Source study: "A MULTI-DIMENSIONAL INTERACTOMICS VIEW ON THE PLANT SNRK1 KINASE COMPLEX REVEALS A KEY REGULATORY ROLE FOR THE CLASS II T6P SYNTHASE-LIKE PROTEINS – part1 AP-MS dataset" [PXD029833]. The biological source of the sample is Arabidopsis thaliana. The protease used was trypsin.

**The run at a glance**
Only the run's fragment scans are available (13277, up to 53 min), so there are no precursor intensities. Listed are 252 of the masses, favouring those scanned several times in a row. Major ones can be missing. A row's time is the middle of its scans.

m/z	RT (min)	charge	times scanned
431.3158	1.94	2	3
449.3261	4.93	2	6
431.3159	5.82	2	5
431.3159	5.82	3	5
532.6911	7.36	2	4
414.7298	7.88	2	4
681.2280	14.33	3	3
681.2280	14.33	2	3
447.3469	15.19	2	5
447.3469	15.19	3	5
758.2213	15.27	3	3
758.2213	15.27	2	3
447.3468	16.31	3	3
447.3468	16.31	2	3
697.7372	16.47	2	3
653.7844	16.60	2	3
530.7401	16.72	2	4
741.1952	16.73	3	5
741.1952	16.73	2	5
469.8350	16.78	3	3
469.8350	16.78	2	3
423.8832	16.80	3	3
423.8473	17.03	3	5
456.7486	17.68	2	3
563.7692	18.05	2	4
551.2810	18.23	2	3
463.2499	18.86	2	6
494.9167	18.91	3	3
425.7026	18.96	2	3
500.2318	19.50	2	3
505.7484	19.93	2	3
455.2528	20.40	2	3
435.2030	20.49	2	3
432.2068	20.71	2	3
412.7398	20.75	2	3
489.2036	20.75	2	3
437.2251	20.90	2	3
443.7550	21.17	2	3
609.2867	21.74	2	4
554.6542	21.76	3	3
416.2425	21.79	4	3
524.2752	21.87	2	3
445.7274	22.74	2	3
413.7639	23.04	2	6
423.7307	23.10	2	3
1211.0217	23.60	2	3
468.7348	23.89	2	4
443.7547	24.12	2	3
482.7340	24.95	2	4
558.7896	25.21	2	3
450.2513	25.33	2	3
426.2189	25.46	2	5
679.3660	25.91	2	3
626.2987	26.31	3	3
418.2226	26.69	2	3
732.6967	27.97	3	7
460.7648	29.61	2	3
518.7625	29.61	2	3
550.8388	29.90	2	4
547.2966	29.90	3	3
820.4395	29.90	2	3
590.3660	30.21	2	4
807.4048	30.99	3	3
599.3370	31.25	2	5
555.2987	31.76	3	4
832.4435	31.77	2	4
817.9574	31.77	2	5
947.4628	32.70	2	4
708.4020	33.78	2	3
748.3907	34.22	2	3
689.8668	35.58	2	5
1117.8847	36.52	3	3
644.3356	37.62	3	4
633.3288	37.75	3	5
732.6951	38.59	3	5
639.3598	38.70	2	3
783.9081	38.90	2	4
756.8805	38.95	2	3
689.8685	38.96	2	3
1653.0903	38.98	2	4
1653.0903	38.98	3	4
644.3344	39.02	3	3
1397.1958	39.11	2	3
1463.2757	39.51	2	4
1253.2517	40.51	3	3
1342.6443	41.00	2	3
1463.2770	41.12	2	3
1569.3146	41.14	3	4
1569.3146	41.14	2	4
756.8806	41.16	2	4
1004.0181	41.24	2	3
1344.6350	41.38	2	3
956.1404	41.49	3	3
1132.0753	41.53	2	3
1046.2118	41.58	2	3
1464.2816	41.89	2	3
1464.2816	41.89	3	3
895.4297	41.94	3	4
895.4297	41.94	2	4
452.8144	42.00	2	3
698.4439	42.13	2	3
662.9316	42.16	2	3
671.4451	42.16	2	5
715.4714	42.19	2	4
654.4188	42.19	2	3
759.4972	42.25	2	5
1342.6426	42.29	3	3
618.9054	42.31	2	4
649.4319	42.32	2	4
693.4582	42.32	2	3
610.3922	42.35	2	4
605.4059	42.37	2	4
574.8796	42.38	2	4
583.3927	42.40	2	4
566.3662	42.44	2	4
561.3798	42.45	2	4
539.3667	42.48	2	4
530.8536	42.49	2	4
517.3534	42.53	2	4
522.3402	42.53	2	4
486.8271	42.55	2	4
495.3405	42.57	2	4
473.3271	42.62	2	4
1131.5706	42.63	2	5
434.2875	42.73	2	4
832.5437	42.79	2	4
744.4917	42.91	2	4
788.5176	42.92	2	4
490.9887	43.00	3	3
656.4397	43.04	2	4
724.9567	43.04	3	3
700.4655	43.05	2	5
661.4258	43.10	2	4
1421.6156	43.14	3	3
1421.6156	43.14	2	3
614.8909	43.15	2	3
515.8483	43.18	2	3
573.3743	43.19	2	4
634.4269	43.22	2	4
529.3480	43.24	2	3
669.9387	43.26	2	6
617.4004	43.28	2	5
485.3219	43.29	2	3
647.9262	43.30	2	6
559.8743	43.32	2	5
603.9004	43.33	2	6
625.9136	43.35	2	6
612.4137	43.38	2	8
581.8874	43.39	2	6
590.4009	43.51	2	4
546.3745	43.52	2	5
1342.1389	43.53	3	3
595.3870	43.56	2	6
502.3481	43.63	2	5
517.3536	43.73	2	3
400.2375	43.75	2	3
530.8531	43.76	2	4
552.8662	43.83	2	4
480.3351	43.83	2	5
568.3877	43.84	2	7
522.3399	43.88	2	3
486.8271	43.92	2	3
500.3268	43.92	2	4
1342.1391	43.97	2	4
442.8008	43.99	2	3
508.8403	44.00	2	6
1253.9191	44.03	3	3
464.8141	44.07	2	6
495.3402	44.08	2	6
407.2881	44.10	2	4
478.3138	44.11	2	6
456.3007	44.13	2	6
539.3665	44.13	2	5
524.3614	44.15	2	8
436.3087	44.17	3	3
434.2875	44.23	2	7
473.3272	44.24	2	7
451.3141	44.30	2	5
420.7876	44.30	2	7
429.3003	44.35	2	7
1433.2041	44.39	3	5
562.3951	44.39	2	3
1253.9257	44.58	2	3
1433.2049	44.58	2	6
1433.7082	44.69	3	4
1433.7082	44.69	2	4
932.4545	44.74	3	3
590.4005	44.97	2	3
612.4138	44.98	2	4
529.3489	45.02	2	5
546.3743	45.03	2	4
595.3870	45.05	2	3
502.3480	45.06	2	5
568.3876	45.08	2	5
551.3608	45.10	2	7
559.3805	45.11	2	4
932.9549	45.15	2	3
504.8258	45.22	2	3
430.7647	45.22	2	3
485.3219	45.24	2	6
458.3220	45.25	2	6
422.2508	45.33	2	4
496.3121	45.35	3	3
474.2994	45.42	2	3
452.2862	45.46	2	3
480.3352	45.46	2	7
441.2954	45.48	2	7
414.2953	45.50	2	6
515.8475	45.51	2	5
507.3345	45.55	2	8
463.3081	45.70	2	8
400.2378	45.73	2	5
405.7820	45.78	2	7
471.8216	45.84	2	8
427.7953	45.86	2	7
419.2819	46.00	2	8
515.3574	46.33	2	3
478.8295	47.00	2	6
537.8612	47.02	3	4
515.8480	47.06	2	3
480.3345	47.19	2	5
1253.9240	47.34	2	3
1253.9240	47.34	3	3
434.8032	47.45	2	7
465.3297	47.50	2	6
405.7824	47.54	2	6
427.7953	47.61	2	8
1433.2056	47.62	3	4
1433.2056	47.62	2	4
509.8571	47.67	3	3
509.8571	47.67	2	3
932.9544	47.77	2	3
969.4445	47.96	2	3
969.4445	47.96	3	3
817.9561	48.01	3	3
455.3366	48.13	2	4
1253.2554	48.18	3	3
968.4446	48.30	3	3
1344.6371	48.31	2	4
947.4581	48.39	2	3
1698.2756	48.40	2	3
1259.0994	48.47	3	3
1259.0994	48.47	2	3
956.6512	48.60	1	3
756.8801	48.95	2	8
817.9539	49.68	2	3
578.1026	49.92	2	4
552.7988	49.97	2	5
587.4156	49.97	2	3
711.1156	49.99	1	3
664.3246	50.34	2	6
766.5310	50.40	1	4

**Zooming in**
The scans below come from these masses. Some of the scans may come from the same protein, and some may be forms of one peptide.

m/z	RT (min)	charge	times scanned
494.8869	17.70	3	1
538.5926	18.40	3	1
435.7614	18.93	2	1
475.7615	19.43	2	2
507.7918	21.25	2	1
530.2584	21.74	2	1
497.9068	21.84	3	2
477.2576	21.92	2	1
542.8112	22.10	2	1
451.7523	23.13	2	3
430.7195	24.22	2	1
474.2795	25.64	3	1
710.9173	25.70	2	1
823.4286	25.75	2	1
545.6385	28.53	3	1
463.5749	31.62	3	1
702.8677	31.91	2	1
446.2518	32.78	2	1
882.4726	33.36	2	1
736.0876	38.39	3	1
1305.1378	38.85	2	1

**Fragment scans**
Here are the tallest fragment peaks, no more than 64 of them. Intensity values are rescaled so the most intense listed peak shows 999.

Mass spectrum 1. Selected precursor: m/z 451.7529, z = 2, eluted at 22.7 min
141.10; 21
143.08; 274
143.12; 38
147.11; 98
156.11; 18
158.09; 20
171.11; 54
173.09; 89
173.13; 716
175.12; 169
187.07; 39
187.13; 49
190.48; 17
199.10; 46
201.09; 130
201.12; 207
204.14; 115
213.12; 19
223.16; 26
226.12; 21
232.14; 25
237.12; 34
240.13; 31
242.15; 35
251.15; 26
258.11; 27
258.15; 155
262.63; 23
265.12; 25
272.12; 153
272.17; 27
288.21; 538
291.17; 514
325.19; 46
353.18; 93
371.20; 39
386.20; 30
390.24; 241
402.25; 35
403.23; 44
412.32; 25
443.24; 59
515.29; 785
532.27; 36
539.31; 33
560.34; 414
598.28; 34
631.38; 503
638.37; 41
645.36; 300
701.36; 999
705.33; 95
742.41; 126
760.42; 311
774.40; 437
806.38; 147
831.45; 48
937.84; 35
What each peak is: 175.12 y1 | 288.21 y2 | 403.23 y3 | 532.27 y4 | 645.36 y5 | 774.40 y6 | 258.15 b2 | 158.09 y1-17 | 386.20 y3-17 | 240.13 b2-18 | 598.28 b5-17 | 443.24 prec-17(2+)
Suggested sequence: KEIEDLR
Match confidence: weak
Runners-up: KEIEDIR, weak
The sequence fits with Ile and with Leu.
Source protein: Vacuolar protein-sorting-associated protein 11 homolog (VPS11, Q9SJ40) (or a close relative)

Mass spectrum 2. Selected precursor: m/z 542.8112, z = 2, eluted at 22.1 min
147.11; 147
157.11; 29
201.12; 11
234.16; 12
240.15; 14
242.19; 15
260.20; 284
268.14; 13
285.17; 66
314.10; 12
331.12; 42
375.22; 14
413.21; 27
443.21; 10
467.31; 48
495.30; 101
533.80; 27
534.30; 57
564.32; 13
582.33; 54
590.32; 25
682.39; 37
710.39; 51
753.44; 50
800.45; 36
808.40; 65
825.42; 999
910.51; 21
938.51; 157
What each peak is: 147.11 y1 | 260.20 y2 | 375.22 y3 | 590.32 y5 | 800.45 y7 | 285.17 b2 | 495.30 b4 | 582.33 b5 | 710.39 b6 | 825.42 b7 | 413.21 b7(2+) | 938.51 b8 | 242.19 y2-18 | 910.51 y8-18 | 268.14 b2-17 | 564.32 b5-18 | 808.40 b7-17 | 467.31 a4 | 682.39 a6 | 533.80 prec-18(2+) | 534.30 prec-17(2+) | 201.12 internal-IS | 331.12 internal-SQD
Suggested sequence: RQPISQDLK
Match confidence: very strong
Runners-up: none
Source protein: Peptidyl-prolyl cis-trans isomerase CYP63 (CYP63, Q9LY75)

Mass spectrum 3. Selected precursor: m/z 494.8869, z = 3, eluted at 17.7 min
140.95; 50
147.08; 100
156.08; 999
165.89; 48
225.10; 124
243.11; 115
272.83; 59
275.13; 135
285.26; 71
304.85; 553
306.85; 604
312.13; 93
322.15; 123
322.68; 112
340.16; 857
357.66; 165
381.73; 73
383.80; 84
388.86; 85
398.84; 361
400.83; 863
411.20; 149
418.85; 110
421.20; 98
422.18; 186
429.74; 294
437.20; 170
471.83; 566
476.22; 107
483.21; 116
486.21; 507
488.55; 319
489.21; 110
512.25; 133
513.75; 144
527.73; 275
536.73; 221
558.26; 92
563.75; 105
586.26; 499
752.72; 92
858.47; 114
What each peak is: 156.08 y1 | 243.11 y2 | 340.16 y3 | 411.20 y4 | 512.25 y5 | 312.13 b3 | 225.10 b4(2+) | 586.26 b5 | 357.66 b6(2+) | 422.18 b7(2+) | 486.21 b8(2+) | 536.73 b9(2+) | 322.15 y3-18 | 527.73 b9-18(2+) | 147.08 a2 | 558.26 a5 | 489.21 prec-17(3+) | 275.13 internal-HH
Suggested sequence: SSHHHQEQTAPSH
Match confidence: very strong
Runners-up: none
Source protein: NADH dehydrogenase [ubiquinone] 1 beta subcomplex subunit 3-B (At1g14450, Q9M9R9)

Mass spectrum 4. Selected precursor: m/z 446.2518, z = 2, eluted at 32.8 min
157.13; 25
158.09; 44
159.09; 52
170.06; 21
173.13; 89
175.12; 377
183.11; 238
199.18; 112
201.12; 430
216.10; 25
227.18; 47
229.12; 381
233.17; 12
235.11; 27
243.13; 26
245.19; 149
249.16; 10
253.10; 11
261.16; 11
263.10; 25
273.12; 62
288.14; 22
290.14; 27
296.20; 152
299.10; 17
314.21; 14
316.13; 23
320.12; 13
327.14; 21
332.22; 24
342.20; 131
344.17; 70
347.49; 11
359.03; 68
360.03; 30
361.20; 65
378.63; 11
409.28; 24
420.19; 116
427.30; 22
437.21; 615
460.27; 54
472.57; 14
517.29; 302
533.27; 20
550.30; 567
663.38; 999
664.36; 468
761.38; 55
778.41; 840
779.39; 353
What each peak is: 175.12 y1 | 290.14 y2 | 437.21 y3 | 550.30 y4 | 663.38 y5 | 778.41 y6 | 229.12 b2 | 342.20 b3 | 158.09 y1-17 | 273.12 y2-17 | 420.19 y3-17 | 533.27 y4-17 | 761.38 y6-17 | 201.12 a2 | 314.21 a3 | 199.18 internal-LL-28 | 227.18 internal-LL | 233.17 internal-LF-28 | 235.11 internal-FD-28 | 261.16 internal-LF | 263.10 internal-FD
Suggested sequence: LDLLFDR
Match confidence: very strong
Runners-up: none
Source protein: Cytochrome P450, family 706, subfamily A, polypeptide 1 (CYP706A1, F4JLY4)

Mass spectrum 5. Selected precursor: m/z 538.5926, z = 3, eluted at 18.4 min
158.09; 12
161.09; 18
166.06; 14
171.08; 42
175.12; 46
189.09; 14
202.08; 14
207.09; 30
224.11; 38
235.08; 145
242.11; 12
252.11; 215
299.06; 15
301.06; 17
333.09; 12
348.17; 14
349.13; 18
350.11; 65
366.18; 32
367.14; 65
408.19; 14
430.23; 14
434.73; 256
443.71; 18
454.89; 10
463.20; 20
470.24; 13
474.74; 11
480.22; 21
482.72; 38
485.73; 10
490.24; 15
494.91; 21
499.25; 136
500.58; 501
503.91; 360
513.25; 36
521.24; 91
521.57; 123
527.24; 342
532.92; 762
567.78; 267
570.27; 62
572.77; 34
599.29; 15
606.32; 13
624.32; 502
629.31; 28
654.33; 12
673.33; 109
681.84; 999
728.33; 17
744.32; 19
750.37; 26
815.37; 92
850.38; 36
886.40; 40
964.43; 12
What each peak is: none
Suggested sequence: no peptide assigned
A peptide near this m/z would explain some peaks: STASEESAHR, charge 2, m/z 537.75; its peaks: 175.12 y1 | 189.09 b2 | 470.24 y4 | 599.29 y5 | 728.33 y6 | 815.37 y7 | 886.40 y8

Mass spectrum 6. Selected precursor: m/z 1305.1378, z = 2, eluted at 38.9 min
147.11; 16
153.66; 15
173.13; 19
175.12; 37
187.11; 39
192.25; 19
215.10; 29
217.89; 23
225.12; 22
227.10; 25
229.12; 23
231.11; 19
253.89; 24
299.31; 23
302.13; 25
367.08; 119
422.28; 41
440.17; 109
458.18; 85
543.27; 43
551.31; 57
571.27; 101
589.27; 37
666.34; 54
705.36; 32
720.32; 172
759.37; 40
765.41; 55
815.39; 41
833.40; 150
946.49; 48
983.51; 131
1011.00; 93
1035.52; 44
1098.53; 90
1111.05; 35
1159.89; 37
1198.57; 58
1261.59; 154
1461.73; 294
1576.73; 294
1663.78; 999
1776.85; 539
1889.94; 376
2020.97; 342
What each peak is: 147.11 y1 | 422.28 y3 | 551.31 y4 | 666.34 y5 | 765.41 y6 | 983.51 y8 | 1098.53 y9 | 1261.59 y10 | 1461.73 y12 | 1576.73 y13 | 1663.78 y14 | 1776.85 y15 | 1889.94 y16 | 2020.97 y17 | 1011.00 y17(2+) | 1111.05 y19(2+) | 215.10 b2 | 302.13 b3 | 589.27 b6 | 720.32 b7 | 833.40 b8 | 946.49 b9 | 458.18 b5-18 | 571.27 b6-18 | 815.39 b8-18 | 187.11 a2
Suggested sequence: DVSSSIMLISDSIYDFAVDEFKK
Match confidence: very strong
Runners-up: none
Source protein: a variant or close relative of NYN domain-containing protein (At3g62460, A0A384KNX8)

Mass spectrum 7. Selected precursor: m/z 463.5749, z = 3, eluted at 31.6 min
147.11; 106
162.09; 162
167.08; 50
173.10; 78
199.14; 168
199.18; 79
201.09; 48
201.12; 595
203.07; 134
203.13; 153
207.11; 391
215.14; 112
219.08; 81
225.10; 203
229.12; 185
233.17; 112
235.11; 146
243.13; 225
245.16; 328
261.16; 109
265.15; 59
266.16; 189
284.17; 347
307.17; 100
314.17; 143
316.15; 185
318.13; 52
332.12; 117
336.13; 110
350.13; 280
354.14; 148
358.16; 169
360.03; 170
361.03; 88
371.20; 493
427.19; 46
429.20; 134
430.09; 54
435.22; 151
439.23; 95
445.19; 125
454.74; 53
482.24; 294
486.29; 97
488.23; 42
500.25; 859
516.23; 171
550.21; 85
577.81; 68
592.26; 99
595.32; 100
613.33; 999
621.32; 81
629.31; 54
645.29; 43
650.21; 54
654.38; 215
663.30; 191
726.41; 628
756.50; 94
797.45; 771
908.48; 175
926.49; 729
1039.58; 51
What each peak is: 147.11 y1 | 284.17 y2 | 371.20 y3 | 500.25 y4 | 613.33 y5 | 307.17 y5(2+) | 726.41 y6 | 797.45 y7 | 926.49 y8 | 1039.58 y9 | 577.81 y10(2+) | 621.32 y11(2+) | 235.11 b2 | 350.13 b3 | 592.26 b5 | 663.30 b6 | 266.16 y2-18 | 482.24 y4-18 | 595.32 y5-18 | 908.48 y8-18 | 454.74 y8-18(2+) | 332.12 b3-18 | 645.29 b6-18 | 207.11 a2 | 201.09 internal-EA | 201.12 internal-DI-28 | 203.07 internal-SD | 215.14 internal-IE-28 | 225.10 internal-SH | 229.12 internal-DI | 243.13 internal-IE | 314.17 internal-IEA | 316.15 internal-SDI | 336.13 internal-ESH-18 | 354.14 internal-ESH | 358.16 internal-DIE | 429.20 internal-DIEA | 445.19 internal-SDIE
Suggested sequence: FSDIEALIESHK
Match confidence: very strong
Runners-up: none
Source protein: Splicing factor 3B subunit 4 (AT9943_LOCUS7050, A0A7G2E980)

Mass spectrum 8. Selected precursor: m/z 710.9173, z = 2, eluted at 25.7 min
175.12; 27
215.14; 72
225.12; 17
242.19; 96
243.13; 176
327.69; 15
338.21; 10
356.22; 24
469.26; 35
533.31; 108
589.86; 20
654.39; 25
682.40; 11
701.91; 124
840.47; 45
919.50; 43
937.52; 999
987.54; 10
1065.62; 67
What each peak is: 175.12 y1 | 682.40 y6 | 840.47 y8 | 937.52 y9 | 469.26 y9(2+) | 1065.62 y10 | 533.31 y10(2+) | 589.86 y11(2+) | 243.13 b2 | 356.22 b3 | 225.12 b2-18 | 338.21 b3-18 | 215.14 a2 | 701.91 prec-18(2+) | 242.19 internal-LK
Suggested sequence: ELLKPSASVALHR
Match confidence: very strong
Runners-up: none
Source protein: 26S proteasome regulatory subunit 6B homolog (RPT3, Q9SEI4)

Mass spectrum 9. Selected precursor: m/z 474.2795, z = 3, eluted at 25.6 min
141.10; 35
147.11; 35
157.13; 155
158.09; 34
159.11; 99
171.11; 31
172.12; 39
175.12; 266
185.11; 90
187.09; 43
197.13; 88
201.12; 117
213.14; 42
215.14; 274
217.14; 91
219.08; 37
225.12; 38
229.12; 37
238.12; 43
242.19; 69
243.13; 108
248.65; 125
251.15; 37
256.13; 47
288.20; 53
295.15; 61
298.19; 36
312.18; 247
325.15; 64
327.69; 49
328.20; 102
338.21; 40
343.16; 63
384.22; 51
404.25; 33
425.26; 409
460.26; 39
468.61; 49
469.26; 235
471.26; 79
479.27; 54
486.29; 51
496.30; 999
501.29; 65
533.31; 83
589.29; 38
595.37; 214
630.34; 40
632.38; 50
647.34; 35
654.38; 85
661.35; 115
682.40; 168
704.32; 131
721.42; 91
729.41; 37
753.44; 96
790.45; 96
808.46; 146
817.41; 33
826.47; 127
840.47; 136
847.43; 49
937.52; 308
The same neutral mass as scan 8, in a different charge state and at about the same time. Shared peaks include scan 8's b2, y1, y6, y8, y9, y9(2+) and y10(2+).
What each peak is: 175.12 y1 | 312.18 y2 | 425.26 y3 | 213.14 y3(2+) | 496.30 y4 | 248.65 y4(2+) | 595.37 y5 | 298.19 y5(2+) | 682.40 y6 | 753.44 y7 | 840.47 y8 | 937.52 y9 | 469.26 y9(2+) | 533.31 y10(2+) | 243.13 b2 | 826.47 b8 | 158.09 y1-17 | 295.15 y2-17 | 479.27 y4-17 | 460.26 y9-18(2+) | 225.12 b2-18 | 338.21 b3-18 | 721.42 b7-18 | 808.46 b8-18 | 215.14 a2 | 171.11 internal-VA | 238.12 internal-PSA-18 | 242.19 internal-LK | 251.15 internal-LH | 256.13 internal-PSA | 343.16 internal-PSAS | 384.22 internal-KPSA
Suggested sequence: ELLKPSASVALHR
Match confidence: very strong
Runners-up: none
Source protein: 26S proteasome regulatory subunit 6B homolog (RPT3, Q9SEI4)

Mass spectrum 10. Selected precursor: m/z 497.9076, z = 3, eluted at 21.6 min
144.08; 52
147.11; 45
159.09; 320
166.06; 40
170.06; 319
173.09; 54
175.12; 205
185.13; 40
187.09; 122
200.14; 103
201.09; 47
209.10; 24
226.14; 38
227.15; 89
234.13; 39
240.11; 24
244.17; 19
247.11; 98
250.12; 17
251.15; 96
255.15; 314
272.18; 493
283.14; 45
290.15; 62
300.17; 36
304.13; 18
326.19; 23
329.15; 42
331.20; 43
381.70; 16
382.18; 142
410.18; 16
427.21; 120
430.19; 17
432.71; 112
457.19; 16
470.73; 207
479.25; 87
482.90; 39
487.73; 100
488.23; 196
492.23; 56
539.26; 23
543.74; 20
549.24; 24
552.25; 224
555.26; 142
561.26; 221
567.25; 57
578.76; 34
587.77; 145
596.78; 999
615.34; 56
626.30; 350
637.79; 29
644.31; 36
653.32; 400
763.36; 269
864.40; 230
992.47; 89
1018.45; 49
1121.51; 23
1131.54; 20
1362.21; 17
What each peak is: 175.12 y1 | 290.15 y2 | 427.21 y3 | 555.26 y4 | 626.30 y5 | 763.36 y6 | 382.18 y6(2+) | 864.40 y7 | 432.71 y7(2+) | 992.47 y8 | 1121.51 y9 | 561.26 y9(2+) | 596.78 y10(2+) | 653.32 y11(2+) | 300.17 b2 | 410.18 y3-17 | 487.73 y8-18(2+) | 488.23 y8-17(2+) | 552.25 y9-18(2+) | 587.77 y10-18(2+) | 644.31 y11-18(2+) | 272.18 a2 | 492.23 prec-17(3+) | 173.09 internal-AE-28 | 185.13 internal-IA | 201.09 internal-AE | 209.10 internal-HA | 329.15 internal-AEQ | 430.19 internal-AEQT | 159.09 immonium W
Suggested sequence: WIAEQTHAQHDR
Match confidence: very strong
Runners-up: none
Source protein: Uncharacterized zinc finger CCHC domain-containing protein At4g19190 (At4g19190, Q8VZ67)

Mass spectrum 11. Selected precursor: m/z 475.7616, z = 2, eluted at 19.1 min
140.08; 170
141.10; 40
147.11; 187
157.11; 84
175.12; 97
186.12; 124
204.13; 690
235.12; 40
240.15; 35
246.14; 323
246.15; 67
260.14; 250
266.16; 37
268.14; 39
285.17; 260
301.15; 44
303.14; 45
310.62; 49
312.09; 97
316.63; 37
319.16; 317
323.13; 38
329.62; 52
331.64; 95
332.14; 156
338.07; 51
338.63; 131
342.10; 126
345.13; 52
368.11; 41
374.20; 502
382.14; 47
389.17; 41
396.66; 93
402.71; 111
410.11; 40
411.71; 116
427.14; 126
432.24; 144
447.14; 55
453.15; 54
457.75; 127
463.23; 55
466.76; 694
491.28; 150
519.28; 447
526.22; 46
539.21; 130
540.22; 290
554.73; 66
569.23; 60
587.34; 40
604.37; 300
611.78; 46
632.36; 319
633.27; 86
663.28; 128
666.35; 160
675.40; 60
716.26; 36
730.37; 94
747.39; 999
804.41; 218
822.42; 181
What each peak is: 147.11 y1 | 204.13 y2 | 319.16 y3 | 432.24 y4 | 666.35 y6 | 285.17 b2 | 519.28 b4 | 260.14 b4(2+) | 632.36 b5 | 747.39 b6 | 374.20 b6(2+) | 804.41 b7 | 402.71 b7(2+) | 186.12 y2-18 | 301.15 y3-18 | 268.14 b2-17 | 730.37 b6-17 | 491.28 a4 | 604.37 a5 | 466.76 prec-18(2+) | 235.12 internal-PH | 463.23 internal-PHLD
Suggested sequence: RQPHLDGK
Match confidence: very strong
Runners-up: none
Source protein: Peptidyl-prolyl cis-trans isomerase CYP63 (CYP63, Q9LY75)

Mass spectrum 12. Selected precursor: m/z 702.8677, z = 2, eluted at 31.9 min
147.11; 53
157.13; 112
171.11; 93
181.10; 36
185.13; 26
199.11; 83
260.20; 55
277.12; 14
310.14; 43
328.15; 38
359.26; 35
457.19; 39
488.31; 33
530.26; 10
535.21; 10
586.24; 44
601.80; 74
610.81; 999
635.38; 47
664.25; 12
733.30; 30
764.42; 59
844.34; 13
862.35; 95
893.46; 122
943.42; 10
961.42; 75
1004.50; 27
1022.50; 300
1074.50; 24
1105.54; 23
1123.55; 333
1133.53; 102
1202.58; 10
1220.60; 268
What each peak is: 147.11 y1 | 260.20 y2 | 359.26 y3 | 488.31 y4 | 635.38 y5 | 764.42 y6 | 893.46 y7 | 1022.50 y8 | 1123.55 y9 | 1220.60 y10 | 610.81 y10(2+) | 185.13 b2 | 1004.50 y8-18 | 1105.54 y9-18 | 601.80 y10-18(2+) | 157.13 a2 | 171.11 internal-PT-28 | 181.10 internal-PT-18 | 199.11 internal-PT | 310.14 internal-PTE-18 | 328.15 internal-PTE | 457.19 internal-PTEE | 535.21 internal-EEEF | 586.24 internal-PTEEE | 733.30 internal-PTEEEF
Suggested sequence: ALPTEEEFEVLK
Match confidence: very strong
Runners-up: none
Source protein: Uncharacterized zinc finger CCHC domain-containing protein At4g19190 (At4g19190, Q8VZ67)

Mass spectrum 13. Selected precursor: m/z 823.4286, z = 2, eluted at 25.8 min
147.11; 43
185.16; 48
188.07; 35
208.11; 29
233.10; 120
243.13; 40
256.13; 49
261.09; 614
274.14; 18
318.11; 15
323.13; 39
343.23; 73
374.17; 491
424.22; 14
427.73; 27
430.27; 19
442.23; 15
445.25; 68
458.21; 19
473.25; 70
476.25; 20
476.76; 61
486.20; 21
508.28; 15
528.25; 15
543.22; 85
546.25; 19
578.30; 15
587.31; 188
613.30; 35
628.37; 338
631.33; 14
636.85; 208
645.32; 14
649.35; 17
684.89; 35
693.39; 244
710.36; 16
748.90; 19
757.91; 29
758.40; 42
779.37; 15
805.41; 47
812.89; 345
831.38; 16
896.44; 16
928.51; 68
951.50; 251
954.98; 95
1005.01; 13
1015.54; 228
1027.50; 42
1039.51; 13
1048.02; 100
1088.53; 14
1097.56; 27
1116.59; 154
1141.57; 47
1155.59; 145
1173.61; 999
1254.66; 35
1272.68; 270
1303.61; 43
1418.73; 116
What each peak is: 147.11 y1 | 343.23 y3 | 430.27 y4 | 628.37 y6 | 928.51 y9 | 1015.54 y10 | 508.28 y10(2+) | 1116.59 y11 | 1173.61 y12 | 587.31 y12(2+) | 1272.68 y13 | 636.85 y13(2+) | 693.39 y14(2+) | 757.91 y15(2+) | 261.09 b2 | 374.17 b3 | 473.25 b4 | 1303.61 b13 | 1155.59 y12-18 | 578.30 y12-18(2+) | 1254.66 y13-18 | 748.90 y15-18(2+) | 613.30 b6-18 | 233.10 a2 | 445.25 a4 | 243.13 internal-EL
Suggested sequence: MELVGTSDGKPTSPVK
Match confidence: very strong
Runners-up: none
Source protein: Peptidyl-prolyl cis-trans isomerase CYP63 (CYP63, Q9LY75)

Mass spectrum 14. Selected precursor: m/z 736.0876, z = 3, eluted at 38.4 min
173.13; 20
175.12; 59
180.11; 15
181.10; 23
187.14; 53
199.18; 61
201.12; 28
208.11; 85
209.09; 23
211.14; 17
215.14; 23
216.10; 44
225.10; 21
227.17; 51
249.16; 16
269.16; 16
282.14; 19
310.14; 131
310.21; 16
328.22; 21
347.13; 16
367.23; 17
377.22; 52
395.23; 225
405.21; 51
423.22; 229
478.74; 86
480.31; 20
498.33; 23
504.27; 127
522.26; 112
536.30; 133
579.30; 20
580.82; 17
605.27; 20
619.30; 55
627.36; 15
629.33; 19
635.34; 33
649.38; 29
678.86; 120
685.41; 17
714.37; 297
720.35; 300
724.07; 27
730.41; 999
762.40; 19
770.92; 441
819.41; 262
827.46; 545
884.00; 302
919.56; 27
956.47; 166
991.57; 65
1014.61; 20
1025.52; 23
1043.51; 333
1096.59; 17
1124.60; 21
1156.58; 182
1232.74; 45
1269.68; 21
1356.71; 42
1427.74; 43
What each peak is: 175.12 y1 | 504.27 y4 | 619.30 y5 | 720.35 y6 | 819.41 y7 | 956.47 y8 | 478.74 y8(2+) | 1043.51 y9 | 522.26 y9(2+) | 1156.58 y10 | 1269.68 y11 | 635.34 y11(2+) | 1356.71 y12 | 678.86 y12(2+) | 1427.74 y13 | 714.37 y13(2+) | 770.92 y14(2+) | 827.46 y15(2+) | 884.00 y16(2+) | 627.36 y17(3+) | 762.40 y14-17(2+) | 208.11 b2-18 | 209.09 b2-17 | 310.14 b3-17 | 423.22 b4-17 | 536.30 b5-17 | 649.38 b6-17 | 919.56 b9-18 | 1232.74 b12-18 | 685.41 b13-18(2+) | 730.41 prec-17(3+) | 173.13 internal-SL-28 | 187.14 internal-TL-28 | 199.18 internal-LL-28 | 201.12 internal-SL | 215.14 internal-TL | 225.10 internal-SH | 227.17 internal-LL | 310.21 internal-TLL-18 | 328.22 internal-TLL
Suggested sequence: QPTLLLLASLLSHVTDSLER
Match confidence: very strong
Runners-up: none
Source protein: Nuclear pore complex protein NUP205 (NUP205, F4KBW6)

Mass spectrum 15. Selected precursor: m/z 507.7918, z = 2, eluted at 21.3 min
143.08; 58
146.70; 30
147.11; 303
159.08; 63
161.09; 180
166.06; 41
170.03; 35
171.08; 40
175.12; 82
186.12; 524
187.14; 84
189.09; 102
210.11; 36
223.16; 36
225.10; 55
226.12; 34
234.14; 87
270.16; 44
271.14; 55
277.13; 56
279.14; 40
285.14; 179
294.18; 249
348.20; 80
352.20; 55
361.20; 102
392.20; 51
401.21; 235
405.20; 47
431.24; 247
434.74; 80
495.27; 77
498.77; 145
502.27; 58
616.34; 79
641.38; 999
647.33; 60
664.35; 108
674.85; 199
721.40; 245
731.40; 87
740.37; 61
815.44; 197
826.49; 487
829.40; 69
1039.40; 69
What each peak is: 147.11 y1 | 294.18 y2 | 431.24 y3 | 641.38 y5 | 826.49 y7 | 189.09 b2 | 721.40 b7 | 361.20 b7(2+) | 434.74 b8(2+) | 171.08 b2-18 | 352.20 b7-18(2+) | 161.09 a2 | 159.08 internal-TG | 186.12 internal-GK | 285.14 internal-HF | 348.20 internal-PLH | 495.27 internal-PLHF
Suggested sequence: STGKPLHFK
Match confidence: moderate
Runners-up: none
Source protein: Peptidyl-prolyl cis-trans isomerase CYP63 (CYP63, Q9LY75), if the peptide is right

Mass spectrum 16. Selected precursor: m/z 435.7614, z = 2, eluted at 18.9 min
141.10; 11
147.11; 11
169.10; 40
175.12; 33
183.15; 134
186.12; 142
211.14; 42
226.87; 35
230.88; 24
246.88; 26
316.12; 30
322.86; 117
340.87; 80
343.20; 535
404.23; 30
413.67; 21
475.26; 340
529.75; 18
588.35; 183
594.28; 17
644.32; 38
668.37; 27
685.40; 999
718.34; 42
What each peak is: 175.12 y1 | 404.23 y3 | 475.26 y4 | 588.35 y5 | 685.40 y6 | 343.20 y6(2+) | 186.12 b2 | 668.37 y6-17 | 169.10 b2-17 | 183.15 internal-PI-28 | 211.14 internal-PI
Suggested sequence: GKPIAQTR
Match confidence: very strong
Runners-up: none
Source protein: NYN domain-containing protein (At3g62460, A0A384KNX8)

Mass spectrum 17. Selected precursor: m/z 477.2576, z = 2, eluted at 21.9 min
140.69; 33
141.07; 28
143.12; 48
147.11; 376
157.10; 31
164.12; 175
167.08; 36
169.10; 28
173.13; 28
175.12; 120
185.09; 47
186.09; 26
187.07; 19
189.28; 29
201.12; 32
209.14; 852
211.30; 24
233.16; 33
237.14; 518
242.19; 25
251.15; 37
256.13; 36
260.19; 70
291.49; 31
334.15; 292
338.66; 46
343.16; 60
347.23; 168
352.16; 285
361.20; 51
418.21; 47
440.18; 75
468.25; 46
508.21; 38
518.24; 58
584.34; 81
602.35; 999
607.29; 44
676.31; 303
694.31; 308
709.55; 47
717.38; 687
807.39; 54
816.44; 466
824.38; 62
What each peak is: 147.11 y1 | 260.19 y2 | 347.23 y3 | 602.35 y6 | 717.38 y7 | 816.44 y8 | 237.14 b2 | 352.16 b3 | 607.29 b6 | 694.31 b7 | 242.19 y2-18 | 201.12 y4-17(2+) | 584.34 y6-18 | 334.15 b3-18 | 518.24 b5-18 | 676.31 b7-18 | 338.66 b7-18(2+) | 209.14 a2 | 468.25 prec-18(2+) | 157.10 internal-PS-28 | 167.08 internal-PS-18 | 185.09 internal-PS | 256.13 internal-PSA | 343.16 internal-PSAS
Suggested sequence: HVDPSASLK
Match confidence: very strong
Runners-up: none
Source protein: Uncharacterized zinc finger CCHC domain-containing protein At4g19190 (At4g19190, Q8VZ67)

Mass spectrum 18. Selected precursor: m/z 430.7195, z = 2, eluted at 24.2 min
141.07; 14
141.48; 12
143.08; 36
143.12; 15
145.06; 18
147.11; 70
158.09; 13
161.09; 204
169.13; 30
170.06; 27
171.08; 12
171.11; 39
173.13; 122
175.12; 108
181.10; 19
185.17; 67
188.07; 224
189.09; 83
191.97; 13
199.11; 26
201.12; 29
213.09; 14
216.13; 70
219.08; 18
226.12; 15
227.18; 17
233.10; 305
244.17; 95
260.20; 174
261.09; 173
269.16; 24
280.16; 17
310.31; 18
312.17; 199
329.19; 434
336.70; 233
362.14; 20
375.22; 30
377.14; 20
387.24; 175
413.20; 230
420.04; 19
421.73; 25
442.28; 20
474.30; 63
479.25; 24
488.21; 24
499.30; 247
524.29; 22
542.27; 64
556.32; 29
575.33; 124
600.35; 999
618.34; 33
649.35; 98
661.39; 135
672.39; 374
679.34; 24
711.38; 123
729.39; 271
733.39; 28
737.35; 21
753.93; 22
What each peak is: 175.12 y1 | 329.19 y3 | 442.28 y4 | 499.30 y5 | 600.35 y6 | 729.39 y7 | 261.09 b2 | 362.14 b3 | 158.09 y1-17 | 312.17 y3-17 | 711.38 y7-18 | 233.10 a2 | 143.12 internal-GI-28 | 171.11 internal-GI
Suggested sequence: METGIPGR
Match confidence: very strong
Runners-up: none
Source protein: Uncharacterized zinc finger CCHC domain-containing protein At4g19190 (At4g19190, Q8VZ67)

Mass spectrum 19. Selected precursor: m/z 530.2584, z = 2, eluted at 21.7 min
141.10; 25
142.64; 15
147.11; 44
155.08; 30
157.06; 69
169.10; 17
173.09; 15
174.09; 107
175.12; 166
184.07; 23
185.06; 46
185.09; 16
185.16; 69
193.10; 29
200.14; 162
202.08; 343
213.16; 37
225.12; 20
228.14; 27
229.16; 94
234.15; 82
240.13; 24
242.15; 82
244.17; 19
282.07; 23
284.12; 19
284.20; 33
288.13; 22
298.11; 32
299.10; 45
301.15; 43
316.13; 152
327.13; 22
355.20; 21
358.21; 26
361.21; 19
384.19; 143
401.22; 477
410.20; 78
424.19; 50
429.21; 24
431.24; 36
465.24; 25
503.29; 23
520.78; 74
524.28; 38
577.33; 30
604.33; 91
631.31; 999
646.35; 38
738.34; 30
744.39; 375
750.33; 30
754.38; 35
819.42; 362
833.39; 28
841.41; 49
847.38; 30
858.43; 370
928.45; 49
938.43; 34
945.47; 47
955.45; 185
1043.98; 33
What each peak is: 175.12 y1 | 401.22 y3 | 631.31 y5 | 744.39 y6 | 858.43 y7 | 945.47 y8 | 202.08 b2 | 316.13 b3 | 429.21 b4 | 384.19 y3-17 | 841.41 y7-17 | 928.45 y8-17 | 184.07 b2-18 | 185.06 b2-17 | 298.11 b3-18 | 299.10 b3-17 | 738.34 b7-18 | 174.09 a2 | 288.13 a3 | 200.14 internal-NI-28 | 228.14 internal-NI
Suggested sequence: NSNITEPER
Match confidence: very strong
Runners-up: none
Source protein: Probable mediator of RNA polymerase II transcription subunit 26c (MED26C, F4KFC7)

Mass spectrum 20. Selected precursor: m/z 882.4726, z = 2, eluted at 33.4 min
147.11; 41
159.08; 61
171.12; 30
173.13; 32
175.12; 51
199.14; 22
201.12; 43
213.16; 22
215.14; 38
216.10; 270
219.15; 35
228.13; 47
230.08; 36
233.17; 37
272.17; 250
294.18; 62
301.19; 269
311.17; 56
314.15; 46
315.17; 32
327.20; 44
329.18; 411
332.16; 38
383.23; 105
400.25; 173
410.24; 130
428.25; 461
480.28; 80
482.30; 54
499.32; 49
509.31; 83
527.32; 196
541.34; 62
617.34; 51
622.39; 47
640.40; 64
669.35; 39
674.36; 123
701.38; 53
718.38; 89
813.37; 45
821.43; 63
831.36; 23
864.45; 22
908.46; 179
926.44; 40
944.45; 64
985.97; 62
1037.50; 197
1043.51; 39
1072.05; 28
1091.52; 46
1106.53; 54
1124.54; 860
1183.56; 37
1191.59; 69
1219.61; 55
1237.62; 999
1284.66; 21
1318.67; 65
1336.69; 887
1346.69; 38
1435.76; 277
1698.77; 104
What each peak is: 147.11 y1 | 294.18 y2 | 480.28 y4 | 617.34 y5 | 674.36 y6 | 821.43 y7 | 908.46 y8 | 1037.50 y9 | 1124.54 y10 | 1237.62 y11 | 1336.69 y12 | 1435.76 y13 | 718.38 y13(2+) | 159.08 b2 | 216.10 b3 | 329.18 b4 | 428.25 b5 | 527.32 b6 | 640.40 b7 | 1284.66 b13 | 1106.53 y10-18 | 1219.61 y11-18 | 1318.67 y12-18 | 311.17 b4-18 | 410.24 b5-18 | 509.31 b6-18 | 622.39 b7-18 | 301.19 a4 | 400.25 a5 | 499.32 a6 | 173.13 internal-LS-28 | 199.14 internal-VV | 201.12 internal-LS | 213.16 internal-LV | 228.13 internal-GGL | 327.20 internal-GGLV
Suggested sequence: TGGLVVLSESFGHSVFK
Match confidence: very strong
Runners-up: none
Source protein: Protein transport protein SEC23 B (SEC23B, Q8H0S3) (or a close relative)

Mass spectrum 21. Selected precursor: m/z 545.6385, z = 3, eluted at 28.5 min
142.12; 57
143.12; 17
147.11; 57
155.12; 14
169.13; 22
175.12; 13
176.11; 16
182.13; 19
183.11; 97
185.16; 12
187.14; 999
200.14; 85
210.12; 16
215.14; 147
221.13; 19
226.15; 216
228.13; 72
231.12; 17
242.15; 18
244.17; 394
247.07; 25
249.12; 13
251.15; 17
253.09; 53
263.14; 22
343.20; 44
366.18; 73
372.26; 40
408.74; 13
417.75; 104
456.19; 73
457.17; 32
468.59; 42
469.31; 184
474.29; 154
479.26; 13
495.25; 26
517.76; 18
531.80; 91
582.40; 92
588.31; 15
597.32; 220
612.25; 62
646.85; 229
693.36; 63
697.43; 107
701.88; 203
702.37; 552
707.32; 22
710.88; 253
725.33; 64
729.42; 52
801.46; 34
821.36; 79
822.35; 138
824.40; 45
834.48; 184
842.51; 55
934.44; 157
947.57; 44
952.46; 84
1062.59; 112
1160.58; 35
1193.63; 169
What each peak is: 147.11 y1 | 244.17 y2 | 372.26 y3 | 469.31 y4 | 582.40 y5 | 834.48 y7 | 417.75 y7(2+) | 947.57 y8 | 474.29 y8(2+) | 1062.59 y9 | 531.80 y9(2+) | 1193.63 y10 | 597.32 y10(2+) | 646.85 y11(2+) | 710.88 y12(2+) | 215.14 b2 | 343.20 b3 | 226.15 y2-18 | 408.74 y7-18(2+) | 701.88 y12-18(2+) | 702.37 y12-17(2+) | 187.14 a2 | 200.14 internal-QV-28 | 228.13 internal-QV | 231.12 internal-VM | 242.15 internal-IQ | 247.07 internal-MD | 251.15 internal-IH | 253.09 internal-HD | 366.18 internal-DIH | 479.26 internal-IHDI
Suggested sequence: TIQVMDIHDIPKPK
Match confidence: very strong
Runners-up: none
Source protein: Probable mediator of RNA polymerase II transcription subunit 26c (MED26C, F4KFC7)

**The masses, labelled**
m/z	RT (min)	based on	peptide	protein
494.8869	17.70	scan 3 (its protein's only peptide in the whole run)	SSHHHQEQTAPSH	At1g14450 (rests on one peptide)
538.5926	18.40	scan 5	no label	-
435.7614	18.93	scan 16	GKPIAQTR	NYN domain-containing protein (A0A384KNX8)
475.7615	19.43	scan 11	RQPHLDGK	CYP63
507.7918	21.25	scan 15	STGKPLHFK (uncertain)	CYP63, if the peptide is right
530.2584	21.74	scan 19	NSNITEPER	MED26C
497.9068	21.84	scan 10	WIAEQTHAQHDR	At4g19190
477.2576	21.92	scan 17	HVDPSASLK	At4g19190
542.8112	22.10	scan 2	RQPISQDLK	CYP63
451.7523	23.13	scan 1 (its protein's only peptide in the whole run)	KEIEDLR (I or L uncertain)	VPS11 (or a close relative) (rests on one peptide)
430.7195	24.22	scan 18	METGIPGR	At4g19190
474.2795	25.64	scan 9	ELLKPSASVALHR	RPT3
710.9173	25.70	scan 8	ELLKPSASVALHR	RPT3
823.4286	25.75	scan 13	MELVGTSDGKPTSPVK	CYP63
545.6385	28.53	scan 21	TIQVMDIHDIPKPK	MED26C
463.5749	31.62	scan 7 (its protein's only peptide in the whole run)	FSDIEALIESHK	Splicing factor 3B subunit 4 (A0A7G2E980) (rests on one peptide)
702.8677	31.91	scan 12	ALPTEEEFEVLK	At4g19190
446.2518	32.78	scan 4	LDLLFDR	CYP706A1
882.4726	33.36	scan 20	TGGLVVLSESFGHSVFK	SEC23B (or a close relative)
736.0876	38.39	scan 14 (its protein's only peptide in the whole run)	QPTLLLLASLLSHVTDSLER	NUP205 (rests on one peptide)
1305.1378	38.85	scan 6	DVSSSIMLISDSIYDFAVDEFKK	a variant or close relative of NYN domain-containing protein (A0A384KNX8)

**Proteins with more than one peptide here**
- Scans 2, 11 and 13: 3 peptides of Peptidyl-prolyl cis-trans isomerase CYP63 (CYP63, Q9LY75). These scans cover residues 129-136, 153-168 and 522-530 of its 570 residues. Scan 15 may belong here too.
- Scans 6 and 16: 2 peptides of NYN domain-containing protein (At3g62460, A0A384KNX8) or of its close relatives.
- Scans 10, 12, 17 and 18: 4 peptides of Uncharacterized zinc finger CCHC domain-containing protein At4g19190 (At4g19190, Q8VZ67). These scans cover residues 60-71, 177-188, 193-200 and 392-400 of its 595 residues.
- Scans 19 and 21: 2 peptides of Probable mediator of RNA polymerase II transcription subunit 26c (MED26C, F4KFC7). These scans cover residues 252-260 and 322-335 of its 353 residues.